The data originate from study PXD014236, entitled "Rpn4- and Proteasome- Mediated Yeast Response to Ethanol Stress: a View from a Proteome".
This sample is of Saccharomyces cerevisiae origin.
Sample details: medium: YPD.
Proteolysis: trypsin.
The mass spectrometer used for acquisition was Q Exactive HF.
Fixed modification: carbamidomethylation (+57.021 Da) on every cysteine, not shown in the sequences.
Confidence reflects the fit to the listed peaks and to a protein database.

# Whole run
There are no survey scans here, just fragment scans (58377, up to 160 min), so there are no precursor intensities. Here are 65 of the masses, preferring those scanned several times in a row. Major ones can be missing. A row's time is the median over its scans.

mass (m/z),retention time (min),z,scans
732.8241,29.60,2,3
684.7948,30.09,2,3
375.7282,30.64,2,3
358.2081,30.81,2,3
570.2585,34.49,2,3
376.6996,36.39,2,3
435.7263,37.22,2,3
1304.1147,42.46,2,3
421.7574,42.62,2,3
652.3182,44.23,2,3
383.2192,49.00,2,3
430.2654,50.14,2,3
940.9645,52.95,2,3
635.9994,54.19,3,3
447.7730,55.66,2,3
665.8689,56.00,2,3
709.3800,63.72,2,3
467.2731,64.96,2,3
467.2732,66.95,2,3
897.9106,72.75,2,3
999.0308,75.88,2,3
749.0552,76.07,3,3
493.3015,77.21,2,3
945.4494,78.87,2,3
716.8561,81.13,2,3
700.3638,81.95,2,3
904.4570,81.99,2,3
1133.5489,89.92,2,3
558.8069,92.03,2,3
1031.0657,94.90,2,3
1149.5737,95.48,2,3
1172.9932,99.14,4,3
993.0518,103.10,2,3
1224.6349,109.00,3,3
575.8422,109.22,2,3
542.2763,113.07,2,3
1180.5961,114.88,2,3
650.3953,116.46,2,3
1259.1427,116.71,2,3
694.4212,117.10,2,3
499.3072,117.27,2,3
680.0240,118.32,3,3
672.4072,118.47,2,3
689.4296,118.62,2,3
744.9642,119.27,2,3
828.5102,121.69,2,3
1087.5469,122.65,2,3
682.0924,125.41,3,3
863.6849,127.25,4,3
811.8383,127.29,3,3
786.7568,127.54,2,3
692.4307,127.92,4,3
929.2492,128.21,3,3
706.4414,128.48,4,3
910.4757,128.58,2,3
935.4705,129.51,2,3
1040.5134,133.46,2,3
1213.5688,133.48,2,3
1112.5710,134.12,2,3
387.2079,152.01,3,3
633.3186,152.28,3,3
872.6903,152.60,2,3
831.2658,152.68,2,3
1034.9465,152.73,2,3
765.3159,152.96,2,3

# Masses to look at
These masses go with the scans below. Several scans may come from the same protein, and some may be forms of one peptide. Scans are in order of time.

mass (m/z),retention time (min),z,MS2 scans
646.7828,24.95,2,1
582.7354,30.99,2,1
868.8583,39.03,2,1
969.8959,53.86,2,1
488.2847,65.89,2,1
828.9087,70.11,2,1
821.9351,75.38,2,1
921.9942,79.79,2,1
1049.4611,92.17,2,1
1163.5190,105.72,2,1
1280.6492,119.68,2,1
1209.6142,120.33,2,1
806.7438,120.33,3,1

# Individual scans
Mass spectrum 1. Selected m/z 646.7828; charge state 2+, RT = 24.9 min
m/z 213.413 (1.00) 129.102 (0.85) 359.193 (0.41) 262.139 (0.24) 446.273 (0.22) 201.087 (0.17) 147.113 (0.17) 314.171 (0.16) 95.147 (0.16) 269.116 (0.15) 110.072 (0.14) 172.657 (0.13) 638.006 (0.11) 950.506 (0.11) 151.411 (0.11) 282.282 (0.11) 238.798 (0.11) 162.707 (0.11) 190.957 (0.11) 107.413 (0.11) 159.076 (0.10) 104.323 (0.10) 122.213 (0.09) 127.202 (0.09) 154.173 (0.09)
Peak labels: y1-18 at 129.102, y3 at 359.193, y2 at 262.139, y1 at 147.113
Matches: {"KNEVCGMDPDK": "80%"}
Protein: T-complex protein 1 subunit zeta (CCT6, P39079), if the peptide is right

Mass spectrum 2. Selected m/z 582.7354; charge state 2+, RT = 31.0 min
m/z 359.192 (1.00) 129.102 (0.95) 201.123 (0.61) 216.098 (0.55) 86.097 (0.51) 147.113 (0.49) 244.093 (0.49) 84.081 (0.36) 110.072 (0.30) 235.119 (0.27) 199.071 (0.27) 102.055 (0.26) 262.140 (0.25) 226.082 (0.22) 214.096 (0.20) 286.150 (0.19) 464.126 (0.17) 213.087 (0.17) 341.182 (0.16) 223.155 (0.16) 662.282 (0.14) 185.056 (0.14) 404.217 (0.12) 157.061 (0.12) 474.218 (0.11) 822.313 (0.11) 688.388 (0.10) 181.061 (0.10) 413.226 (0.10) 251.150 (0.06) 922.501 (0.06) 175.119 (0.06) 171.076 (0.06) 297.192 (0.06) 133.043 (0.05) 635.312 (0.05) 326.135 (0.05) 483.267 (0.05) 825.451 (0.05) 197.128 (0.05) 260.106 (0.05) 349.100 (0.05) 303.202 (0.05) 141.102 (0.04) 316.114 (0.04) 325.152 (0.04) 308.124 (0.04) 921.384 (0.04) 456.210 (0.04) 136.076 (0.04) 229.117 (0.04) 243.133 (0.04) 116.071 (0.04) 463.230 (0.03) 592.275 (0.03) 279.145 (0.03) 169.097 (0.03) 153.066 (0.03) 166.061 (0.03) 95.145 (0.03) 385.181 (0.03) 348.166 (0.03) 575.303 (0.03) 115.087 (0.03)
Peak labels: y3 at 359.192, y1-18 at 129.102, a2 at 216.098, y1 at 147.113, b2 at 244.093, imm K-17 at 84.081, imm E at 102.055, y2 at 262.140, b2-18 at 226.082, int CGMD at 464.126, y3-18 at 341.182, y6 at 662.282, y4 at 474.218, y7 at 822.313, imm C(cam) at 133.043, b3-17 at 326.135, int CGM at 349.100, b3-18 at 325.152, y8 at 921.384, y4-18 at 456.210
Matches: {"NEVCGMDPDK": "99%"}
Protein: T-complex protein 1 subunit zeta (CCT6, P39079)

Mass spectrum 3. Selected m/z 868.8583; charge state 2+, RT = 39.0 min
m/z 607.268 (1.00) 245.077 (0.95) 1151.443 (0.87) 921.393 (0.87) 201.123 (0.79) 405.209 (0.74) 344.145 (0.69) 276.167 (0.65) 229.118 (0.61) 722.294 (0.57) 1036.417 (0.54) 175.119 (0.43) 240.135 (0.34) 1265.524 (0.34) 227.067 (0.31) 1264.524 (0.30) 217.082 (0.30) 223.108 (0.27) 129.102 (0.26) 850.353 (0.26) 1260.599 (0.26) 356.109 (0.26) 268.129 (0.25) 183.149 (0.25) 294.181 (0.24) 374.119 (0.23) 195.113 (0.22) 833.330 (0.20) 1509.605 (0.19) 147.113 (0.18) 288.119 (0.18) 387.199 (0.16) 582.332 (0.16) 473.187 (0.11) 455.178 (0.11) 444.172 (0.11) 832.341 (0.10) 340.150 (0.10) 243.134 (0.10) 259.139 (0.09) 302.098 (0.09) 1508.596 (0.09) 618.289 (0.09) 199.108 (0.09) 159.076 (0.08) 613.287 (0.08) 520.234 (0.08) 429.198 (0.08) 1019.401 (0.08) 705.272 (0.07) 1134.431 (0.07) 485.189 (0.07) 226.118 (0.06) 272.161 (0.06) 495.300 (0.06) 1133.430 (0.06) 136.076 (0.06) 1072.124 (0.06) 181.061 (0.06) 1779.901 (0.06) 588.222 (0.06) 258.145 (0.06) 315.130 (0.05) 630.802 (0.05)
Peak labels: y5 at 607.268, int ED at 245.077, y10 at 1151.443, y8 at 921.393, a2 at 201.123, y3 at 405.209, b3 at 344.145, y2 at 276.167, b2 at 229.118, y6 at 722.294, y9 at 1036.417, y1 at 175.119, y11+i at 1265.524, int ED-18 at 227.067, y11 at 1264.524, int ED-28 at 217.082, y7 at 850.353, int EDE-18 at 356.109, int EDE at 374.119, y7-17 at 833.330, y3-18 at 387.199, b4 at 473.187, b4-18 at 455.178, y7-18 at 832.341, int EL at 243.134, y2-17 at 259.139, int DDA at 302.098, y13 at 1508.596, y4 at 520.234, y6-17 at 705.272, y10-18+i at 1134.431, y10-18 at 1133.430, int DAQ at 315.130
Matches: {"VEDELDDAQDSDETR": "99%"}
Protein: T-complex protein 1 subunit zeta (CCT6, P39079)

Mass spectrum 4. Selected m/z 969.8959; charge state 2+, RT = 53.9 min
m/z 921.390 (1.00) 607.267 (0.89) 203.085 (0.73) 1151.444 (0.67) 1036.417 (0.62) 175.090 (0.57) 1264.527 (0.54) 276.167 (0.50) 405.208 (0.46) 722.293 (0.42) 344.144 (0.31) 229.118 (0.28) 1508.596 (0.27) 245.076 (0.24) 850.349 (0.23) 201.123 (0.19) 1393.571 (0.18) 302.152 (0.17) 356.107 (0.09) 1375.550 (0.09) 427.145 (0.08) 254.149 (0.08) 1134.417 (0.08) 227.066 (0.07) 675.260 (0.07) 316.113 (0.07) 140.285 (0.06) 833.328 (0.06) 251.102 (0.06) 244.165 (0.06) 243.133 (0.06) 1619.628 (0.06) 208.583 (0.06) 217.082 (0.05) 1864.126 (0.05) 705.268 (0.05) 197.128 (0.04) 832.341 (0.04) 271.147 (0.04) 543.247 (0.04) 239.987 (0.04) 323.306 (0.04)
Relative to scan 3, this peptide measures about 202.08 Da heavier. The peaks in common include scan 3's y5, y6, y7, y8, y9, y10, y11 and y13. Moved by the same mass: scan 3's b4 to 675.260 (b6 here).
Peak labels: y8 at 921.390, y5 at 607.267, b2 at 203.085, y10 at 1151.444, y9 at 1036.417, a2 at 175.090, y11 at 1264.527, y2 at 276.167, y3 at 405.208, y6 at 722.293, int VED at 344.144, int VE at 229.118, y13 at 1508.596, int ED at 245.076, y7 at 850.349, int VE-28 at 201.123, y12 at 1393.571, b3 at 302.152, y12-18 at 1375.550, y10-17 at 1134.417, int ED-18 at 227.066, b6 at 675.260, y7-17 at 833.328, int EL at 243.133, y14-18 at 1619.628, int ED-28 at 217.082, y6-17 at 705.268, y7-18 at 832.341
Matches: {"AMVEDELDDAQDSDETR": "99%"}
Protein: T-complex protein 1 subunit zeta (CCT6, P39079)

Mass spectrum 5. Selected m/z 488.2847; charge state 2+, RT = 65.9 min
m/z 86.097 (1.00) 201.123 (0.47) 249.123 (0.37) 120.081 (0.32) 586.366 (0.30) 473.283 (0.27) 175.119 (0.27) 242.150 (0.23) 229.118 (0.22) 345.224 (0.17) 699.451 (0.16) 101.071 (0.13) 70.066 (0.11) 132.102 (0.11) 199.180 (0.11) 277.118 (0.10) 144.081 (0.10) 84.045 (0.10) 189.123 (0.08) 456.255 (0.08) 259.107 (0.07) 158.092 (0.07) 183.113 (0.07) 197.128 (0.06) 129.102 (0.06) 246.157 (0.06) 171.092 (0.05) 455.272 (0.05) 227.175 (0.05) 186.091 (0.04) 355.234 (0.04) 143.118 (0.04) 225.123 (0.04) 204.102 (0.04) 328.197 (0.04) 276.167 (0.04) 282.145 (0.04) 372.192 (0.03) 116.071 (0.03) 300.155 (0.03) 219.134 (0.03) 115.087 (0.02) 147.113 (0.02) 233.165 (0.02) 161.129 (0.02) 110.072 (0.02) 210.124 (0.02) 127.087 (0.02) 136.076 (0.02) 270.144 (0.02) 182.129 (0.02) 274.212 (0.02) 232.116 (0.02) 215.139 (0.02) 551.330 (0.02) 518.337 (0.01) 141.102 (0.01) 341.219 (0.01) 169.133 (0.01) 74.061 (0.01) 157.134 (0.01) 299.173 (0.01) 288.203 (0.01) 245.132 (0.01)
Peak labels: imm L/I at 86.097, a2 at 249.123, imm F at 120.081, y5 at 586.366, y4 at 473.283, y1 at 175.119, int LQ at 242.150, y3 at 345.224, y6 at 699.451, imm Q at 101.071, int LL-28 at 199.180, b2 at 277.118, imm E-18 at 84.045, y4-17 at 456.255, b2-18 at 259.107, y1-17 at 158.092, y2 at 246.157, y4-18 at 455.272, int LL at 227.175, int LLQ at 355.234, y3-17 at 328.197, b3-18 at 372.192, int LQV at 341.219, int QVA at 299.173
Matches: {"EFLLQVAR": "99%"}
Protein: T-complex protein 1 subunit zeta (CCT6, P39079)

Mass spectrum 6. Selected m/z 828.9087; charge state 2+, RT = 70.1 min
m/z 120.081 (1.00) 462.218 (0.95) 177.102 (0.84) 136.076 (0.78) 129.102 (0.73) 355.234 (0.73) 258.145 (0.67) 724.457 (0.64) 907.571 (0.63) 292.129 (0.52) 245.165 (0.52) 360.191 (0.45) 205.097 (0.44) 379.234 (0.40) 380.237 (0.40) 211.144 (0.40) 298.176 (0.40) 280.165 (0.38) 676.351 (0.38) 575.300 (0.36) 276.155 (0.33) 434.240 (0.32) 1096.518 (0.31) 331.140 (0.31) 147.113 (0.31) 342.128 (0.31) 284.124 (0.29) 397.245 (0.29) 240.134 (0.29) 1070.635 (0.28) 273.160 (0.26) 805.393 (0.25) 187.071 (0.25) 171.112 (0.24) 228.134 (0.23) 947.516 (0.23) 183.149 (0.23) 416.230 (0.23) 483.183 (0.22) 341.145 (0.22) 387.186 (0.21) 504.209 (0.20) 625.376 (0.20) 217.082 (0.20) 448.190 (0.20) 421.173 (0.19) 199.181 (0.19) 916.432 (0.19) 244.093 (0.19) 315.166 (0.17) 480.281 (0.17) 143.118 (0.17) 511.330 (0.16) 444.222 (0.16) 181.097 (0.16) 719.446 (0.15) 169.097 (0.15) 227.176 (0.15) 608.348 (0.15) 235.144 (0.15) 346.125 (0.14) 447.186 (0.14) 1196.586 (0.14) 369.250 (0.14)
Peak labels: imm F at 120.081, y4 at 462.218, a2 at 177.102, imm Y at 136.076, y1-18 at 129.102, y2-18 at 258.145, b3 at 292.129, b2 at 205.097, y6 at 676.351, y5 at 575.300, y2 at 276.155, y9 at 1096.518, b4-18 at 331.140, y1 at 147.113, y7 at 805.393, y3-18 at 387.186, int YQE at 421.173, y8-17 at 916.432, b5-18 at 444.222
Matches: {"GFSGLVYQETIGEEK": "99%"}
Protein: T-complex protein 1 subunit zeta (CCT6, P39079)

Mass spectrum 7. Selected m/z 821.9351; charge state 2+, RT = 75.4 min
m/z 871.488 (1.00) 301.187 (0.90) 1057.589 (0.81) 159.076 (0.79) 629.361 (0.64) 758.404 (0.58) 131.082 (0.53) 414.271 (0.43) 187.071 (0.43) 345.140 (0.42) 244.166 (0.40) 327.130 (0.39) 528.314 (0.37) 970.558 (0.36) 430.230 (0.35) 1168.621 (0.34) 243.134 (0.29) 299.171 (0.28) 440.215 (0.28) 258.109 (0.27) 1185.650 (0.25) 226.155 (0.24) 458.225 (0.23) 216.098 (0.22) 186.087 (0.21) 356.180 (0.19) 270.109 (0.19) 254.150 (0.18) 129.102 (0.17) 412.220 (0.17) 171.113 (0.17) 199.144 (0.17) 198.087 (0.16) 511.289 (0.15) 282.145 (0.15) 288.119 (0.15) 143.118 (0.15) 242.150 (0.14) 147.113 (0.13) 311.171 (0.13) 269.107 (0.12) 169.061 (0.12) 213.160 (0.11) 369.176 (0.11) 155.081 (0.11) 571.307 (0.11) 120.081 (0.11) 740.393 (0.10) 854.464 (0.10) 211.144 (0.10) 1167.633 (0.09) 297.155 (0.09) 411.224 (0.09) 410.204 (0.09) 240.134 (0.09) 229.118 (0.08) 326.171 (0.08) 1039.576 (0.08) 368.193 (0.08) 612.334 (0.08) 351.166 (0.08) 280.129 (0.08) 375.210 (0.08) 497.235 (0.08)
Peak labels: y8 at 871.488, y3 at 301.187, y10 at 1057.589, b2 at 159.076, y6 at 629.361, y7 at 758.404, a2 at 131.082, y4 at 414.271, int EG at 187.071, b4 at 345.140, y2 at 244.166, b4-18 at 327.130, y5 at 528.314, y9 at 970.558, a5 at 430.230, y11-17 at 1168.621, int LE at 243.134, int GLQ at 299.171, b5-18 at 440.215, int AEG at 258.109, y11 at 1185.650, y2-18 at 226.155, b5 at 458.225, int QS at 216.098, b3-18 at 270.109, y1-18 at 129.102, int GL at 171.113, int QS-18 at 198.087, y5-17 at 511.289, b3 at 288.119, int GL-28 at 143.118, int LQ at 242.150, y1 at 147.113, int EG-18 at 169.061, int VL at 213.160, int GP at 155.081, y7-18 at 740.393, y8-17 at 854.464, y11-18 at 1167.633, y10-18 at 1039.576, y6-17 at 612.334
Matches: {"SAEGLQSVLETNLGPK": "99%"}
Protein: T-complex protein 1 subunit zeta (CCT6, P39079)

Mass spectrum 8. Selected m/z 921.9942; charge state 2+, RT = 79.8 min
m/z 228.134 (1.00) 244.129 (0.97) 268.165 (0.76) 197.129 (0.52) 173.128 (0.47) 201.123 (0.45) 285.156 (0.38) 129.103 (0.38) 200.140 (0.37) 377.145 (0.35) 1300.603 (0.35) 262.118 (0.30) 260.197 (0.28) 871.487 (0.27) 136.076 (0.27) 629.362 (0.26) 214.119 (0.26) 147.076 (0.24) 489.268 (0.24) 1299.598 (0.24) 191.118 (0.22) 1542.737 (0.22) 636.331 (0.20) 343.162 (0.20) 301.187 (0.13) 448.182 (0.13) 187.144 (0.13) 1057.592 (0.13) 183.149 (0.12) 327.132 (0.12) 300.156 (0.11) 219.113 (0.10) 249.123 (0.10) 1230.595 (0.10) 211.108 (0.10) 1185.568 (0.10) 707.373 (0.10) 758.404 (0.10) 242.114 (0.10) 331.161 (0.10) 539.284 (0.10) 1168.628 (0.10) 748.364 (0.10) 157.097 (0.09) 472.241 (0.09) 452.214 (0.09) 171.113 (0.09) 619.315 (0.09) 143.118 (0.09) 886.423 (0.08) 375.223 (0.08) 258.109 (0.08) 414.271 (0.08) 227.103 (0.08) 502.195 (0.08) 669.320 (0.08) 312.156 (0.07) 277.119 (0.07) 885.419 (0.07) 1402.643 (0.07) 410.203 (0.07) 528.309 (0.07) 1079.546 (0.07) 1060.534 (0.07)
Compared with scan 7, the neutral mass is about 200.12 Da heavier. Shared peaks include that scan's y3, y4, y5, y6, y7, y8 and y10.
Peak labels: a2 at 173.128, b2 at 201.123, y1-18 at 129.103, y8 at 871.487, y6 at 629.362, y3 at 301.187, y10 at 1057.592, y7 at 758.404, y11-17 at 1168.628, y4 at 414.271, y5 at 528.309
Matches: {"VTSAEGLQSVLETNLGPK": "90%"}
Protein: T-complex protein 1 subunit zeta (CCT6, P39079)

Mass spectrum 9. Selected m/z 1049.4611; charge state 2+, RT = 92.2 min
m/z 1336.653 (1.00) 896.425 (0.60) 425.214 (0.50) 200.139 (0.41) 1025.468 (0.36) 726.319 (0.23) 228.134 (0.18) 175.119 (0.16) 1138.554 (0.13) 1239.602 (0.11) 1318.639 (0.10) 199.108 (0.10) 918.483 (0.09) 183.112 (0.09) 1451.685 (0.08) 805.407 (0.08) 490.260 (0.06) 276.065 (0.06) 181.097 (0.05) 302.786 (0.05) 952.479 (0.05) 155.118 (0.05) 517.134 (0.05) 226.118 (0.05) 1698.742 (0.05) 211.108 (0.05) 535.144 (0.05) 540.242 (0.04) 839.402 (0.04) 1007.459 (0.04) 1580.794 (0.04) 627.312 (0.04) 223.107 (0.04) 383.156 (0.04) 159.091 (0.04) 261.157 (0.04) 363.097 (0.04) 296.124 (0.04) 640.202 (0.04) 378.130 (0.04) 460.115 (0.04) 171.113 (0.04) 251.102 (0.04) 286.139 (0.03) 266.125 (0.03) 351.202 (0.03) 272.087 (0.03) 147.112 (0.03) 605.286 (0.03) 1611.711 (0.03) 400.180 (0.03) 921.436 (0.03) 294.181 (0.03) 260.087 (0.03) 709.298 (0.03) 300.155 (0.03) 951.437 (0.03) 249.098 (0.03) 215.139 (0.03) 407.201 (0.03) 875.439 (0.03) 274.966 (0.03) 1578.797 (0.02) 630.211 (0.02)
Peak labels: y11 at 1336.653, y7 at 896.425, y3 at 425.214, a2 at 200.139, y8 at 1025.468, y5 at 726.319, b2 at 228.134, y1 at 175.119, y9 at 1138.554, y10 at 1239.602, y11-18 at 1318.639, int PT at 199.108, y12 at 1451.685, int CD at 276.065, int PT-18 at 181.097, y14 at 1698.742, b2-17 at 211.108, y4 at 540.242, y6 at 839.402, y8-18 at 1007.459, int SY-28 at 223.107, b4-17 at 383.156, imm W at 159.091, int DSC at 363.097, int IG at 171.113, int SY at 251.102, int IGD at 286.139, y13 at 1611.711, b4 at 400.180, int GDS at 260.087, y5-17 at 709.298, int IEG at 300.155, int TI at 215.139, y3-18 at 407.201
Matches: {"NIGDSCDPTIEGIWDSYR": "99%"}
Protein: T-complex protein 1 subunit zeta (CCT6, P39079)

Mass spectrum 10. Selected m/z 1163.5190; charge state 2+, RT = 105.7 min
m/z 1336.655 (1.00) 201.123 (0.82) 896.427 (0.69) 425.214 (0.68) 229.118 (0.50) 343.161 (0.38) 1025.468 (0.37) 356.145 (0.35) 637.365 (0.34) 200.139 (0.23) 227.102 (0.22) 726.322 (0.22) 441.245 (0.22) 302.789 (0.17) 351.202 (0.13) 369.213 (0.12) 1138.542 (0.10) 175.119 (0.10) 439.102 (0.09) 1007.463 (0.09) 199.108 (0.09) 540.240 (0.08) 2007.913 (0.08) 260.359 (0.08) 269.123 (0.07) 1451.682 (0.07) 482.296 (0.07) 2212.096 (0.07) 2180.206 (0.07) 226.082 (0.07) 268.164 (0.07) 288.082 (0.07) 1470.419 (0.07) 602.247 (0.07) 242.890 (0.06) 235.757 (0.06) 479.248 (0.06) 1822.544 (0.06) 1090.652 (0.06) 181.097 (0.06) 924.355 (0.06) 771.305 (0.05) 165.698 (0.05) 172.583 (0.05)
Relative to scan 9, the neutral mass is about 228.12 Da heavier. Shared peaks include that scan's y3, y4, y5, y7, y8, y9, y11 and y12.
Peak labels: y11 at 1336.655, a2 at 201.123, y7 at 896.427, y3 at 425.214, b2 at 229.118, b3 at 343.161, y8 at 1025.468, y5 at 726.322, y9 at 1138.542, y1 at 175.119, y8-18 at 1007.463, int PT at 199.108, y4 at 540.240, y12 at 1451.682, int PT-18 at 181.097
Matches: {"DLNIGDSCDPTIEGIWDSYR": "99%"}
Protein: T-complex protein 1 subunit zeta (CCT6, P39079)

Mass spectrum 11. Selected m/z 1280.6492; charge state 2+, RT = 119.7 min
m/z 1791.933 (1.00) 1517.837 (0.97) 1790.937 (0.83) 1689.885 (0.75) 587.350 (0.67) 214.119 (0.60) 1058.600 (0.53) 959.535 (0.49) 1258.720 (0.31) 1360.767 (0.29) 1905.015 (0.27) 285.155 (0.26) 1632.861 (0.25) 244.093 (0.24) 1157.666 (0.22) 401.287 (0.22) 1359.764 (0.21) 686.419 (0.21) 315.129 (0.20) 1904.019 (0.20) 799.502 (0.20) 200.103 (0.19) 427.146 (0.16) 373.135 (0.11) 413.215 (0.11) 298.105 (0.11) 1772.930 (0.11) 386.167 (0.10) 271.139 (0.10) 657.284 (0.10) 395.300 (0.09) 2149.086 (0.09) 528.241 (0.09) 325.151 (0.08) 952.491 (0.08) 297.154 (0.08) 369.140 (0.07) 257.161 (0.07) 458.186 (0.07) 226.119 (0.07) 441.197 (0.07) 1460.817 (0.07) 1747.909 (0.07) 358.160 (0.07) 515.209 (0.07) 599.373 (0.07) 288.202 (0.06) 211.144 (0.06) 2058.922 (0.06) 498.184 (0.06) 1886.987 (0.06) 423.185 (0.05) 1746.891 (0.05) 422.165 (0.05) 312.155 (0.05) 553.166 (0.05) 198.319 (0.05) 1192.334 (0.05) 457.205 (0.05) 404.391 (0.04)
Peak labels: y17+i at 1791.933, y14 at 1517.837, y17 at 1790.937, y16 at 1689.885, y5 at 587.350, b3 at 214.119, y9 at 1058.600, y8 at 959.535, y11 at 1258.720, y12+i at 1360.767, y18+i at 1905.015, b4 at 285.155, y15 at 1632.861, int QD at 244.093, y10 at 1157.666, y3 at 401.287, y12 at 1359.764, y6 at 686.419, int AQD at 315.129, y18 at 1904.019, y7 at 799.502, int AQ at 200.103, int QDE at 373.135, b5 at 413.215, y17-18 at 1772.930, int AAQD at 386.167, int AAQ at 271.139, b7 at 657.284, b6 at 528.241, a4 at 257.161, y13 at 1460.817, int DEI at 358.160, y2 at 288.202, y18-17 at 1886.987
Matches: {"AAAAQDEITGDGTTTVVCLVGELLR": "99%"}
Protein: T-complex protein 1 subunit zeta (CCT6, P39079)

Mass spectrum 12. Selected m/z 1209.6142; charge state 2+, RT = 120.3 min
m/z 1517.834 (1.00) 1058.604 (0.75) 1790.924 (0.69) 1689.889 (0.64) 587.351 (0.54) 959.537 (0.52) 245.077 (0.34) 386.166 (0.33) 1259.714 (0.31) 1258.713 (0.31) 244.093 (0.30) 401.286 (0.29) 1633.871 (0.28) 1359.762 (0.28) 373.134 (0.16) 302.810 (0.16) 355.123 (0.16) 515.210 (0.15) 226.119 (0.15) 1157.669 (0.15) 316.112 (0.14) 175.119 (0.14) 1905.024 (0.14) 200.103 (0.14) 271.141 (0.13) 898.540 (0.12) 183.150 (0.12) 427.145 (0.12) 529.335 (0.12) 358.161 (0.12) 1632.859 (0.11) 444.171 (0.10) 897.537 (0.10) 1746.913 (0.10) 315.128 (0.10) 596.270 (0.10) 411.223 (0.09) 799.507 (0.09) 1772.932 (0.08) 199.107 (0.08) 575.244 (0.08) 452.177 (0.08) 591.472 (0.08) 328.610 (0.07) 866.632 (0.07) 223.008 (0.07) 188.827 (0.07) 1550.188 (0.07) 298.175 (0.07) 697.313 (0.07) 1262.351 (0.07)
Against scan 11, the neutral mass is about 142.07 Da lighter. Recurring here: that scan's y9, y10, y11, y12, y14, y15, y16 and y17. Moved by the same mass: scan 11's b5 to 271.141 (b3 here), b6 to 386.166 (b4 here), b7 to 515.210 (b5 here).
Peak labels: y14 at 1517.834, y9 at 1058.604, y17 at 1790.924, y16 at 1689.889, y5 at 587.351, y8 at 959.537, int DE at 245.077, b4 at 386.166, y11+i at 1259.714, y11 at 1258.713, int QD at 244.093, y3 at 401.286, y12 at 1359.762, int QDE at 373.134, int QDE-18 at 355.123, b5 at 515.210, y10 at 1157.669, y1 at 175.119, int AQ at 200.103, b3 at 271.141, int DEI at 358.161, y15 at 1632.859, int AQDE at 444.171, int AQD at 315.128, y7 at 799.507, y17-18 at 1772.932
Matches: {"AAQDEITGDGTTTVVCLVGELLR": "99%"}
Protein: T-complex protein 1 subunit zeta (CCT6, P39079)

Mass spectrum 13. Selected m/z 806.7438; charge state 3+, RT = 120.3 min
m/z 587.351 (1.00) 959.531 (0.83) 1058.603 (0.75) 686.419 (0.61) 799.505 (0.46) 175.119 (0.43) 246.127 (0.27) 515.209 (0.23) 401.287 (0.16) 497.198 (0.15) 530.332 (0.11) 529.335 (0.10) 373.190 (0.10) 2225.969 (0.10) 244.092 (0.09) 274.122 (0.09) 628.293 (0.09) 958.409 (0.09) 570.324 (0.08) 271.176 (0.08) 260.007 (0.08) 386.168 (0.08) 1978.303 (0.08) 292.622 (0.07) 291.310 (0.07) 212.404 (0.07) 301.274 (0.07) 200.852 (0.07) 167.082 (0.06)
Same neutral mass as scan 12, at another charge and at about the same time. The peaks in common include that scan's b4, b5, y1, y3, y5, y7, y8 and y9.
Peak labels: y5 at 587.351, y8 at 959.531, y9 at 1058.603, y6 at 686.419, y7 at 799.505, y1 at 175.119, int CL-28 at 246.127, b5 at 515.209, y3 at 401.287, b5-18 at 497.198, y4 at 530.332, int VCL at 373.190, int QD at 244.092, int CL at 274.122, b6 at 628.293, b10 at 958.409, y5-17 at 570.324, y2-17 at 271.176, b4 at 386.168
Matches: {"AAQDEITGDGTTTVVCLVGELLR": "99%"}
Protein: T-complex protein 1 subunit zeta (CCT6, P39079)

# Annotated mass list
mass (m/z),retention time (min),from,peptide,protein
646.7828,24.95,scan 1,KNEVCGMDPDK (uncertain),"CCT6, if the peptide is right"
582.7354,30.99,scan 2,NEVCGMDPDK,CCT6
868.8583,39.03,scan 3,VEDELDDAQDSDETR,CCT6
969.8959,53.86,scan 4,AMVEDELDDAQDSDETR,CCT6
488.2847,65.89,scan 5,EFLLQVAR,CCT6
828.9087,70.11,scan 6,GFSGLVYQETIGEEK,CCT6
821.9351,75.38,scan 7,SAEGLQSVLETNLGPK,CCT6
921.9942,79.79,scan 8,VTSAEGLQSVLETNLGPK,CCT6
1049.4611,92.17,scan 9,NIGDSCDPTIEGIWDSYR,CCT6
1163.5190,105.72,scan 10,DLNIGDSCDPTIEGIWDSYR,CCT6
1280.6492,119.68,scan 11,AAAAQDEITGDGTTTVVCLVGELLR,CCT6
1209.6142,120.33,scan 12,AAQDEITGDGTTTVVCLVGELLR,CCT6
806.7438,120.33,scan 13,AAQDEITGDGTTTVVCLVGELLR,CCT6

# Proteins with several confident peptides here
- Scans 2, 3, 4, 5, 6, 7, 8, 9, 10, 11, 12 and 13: 11 peptides of T-complex protein 1 subunit zeta (CCT6, P39079). These scans cover residues 23-40, 79-103, 148-155, 282-291, 349-363, 471-487 and 492-511 of its 546 residues. Scan 1 may belong here too.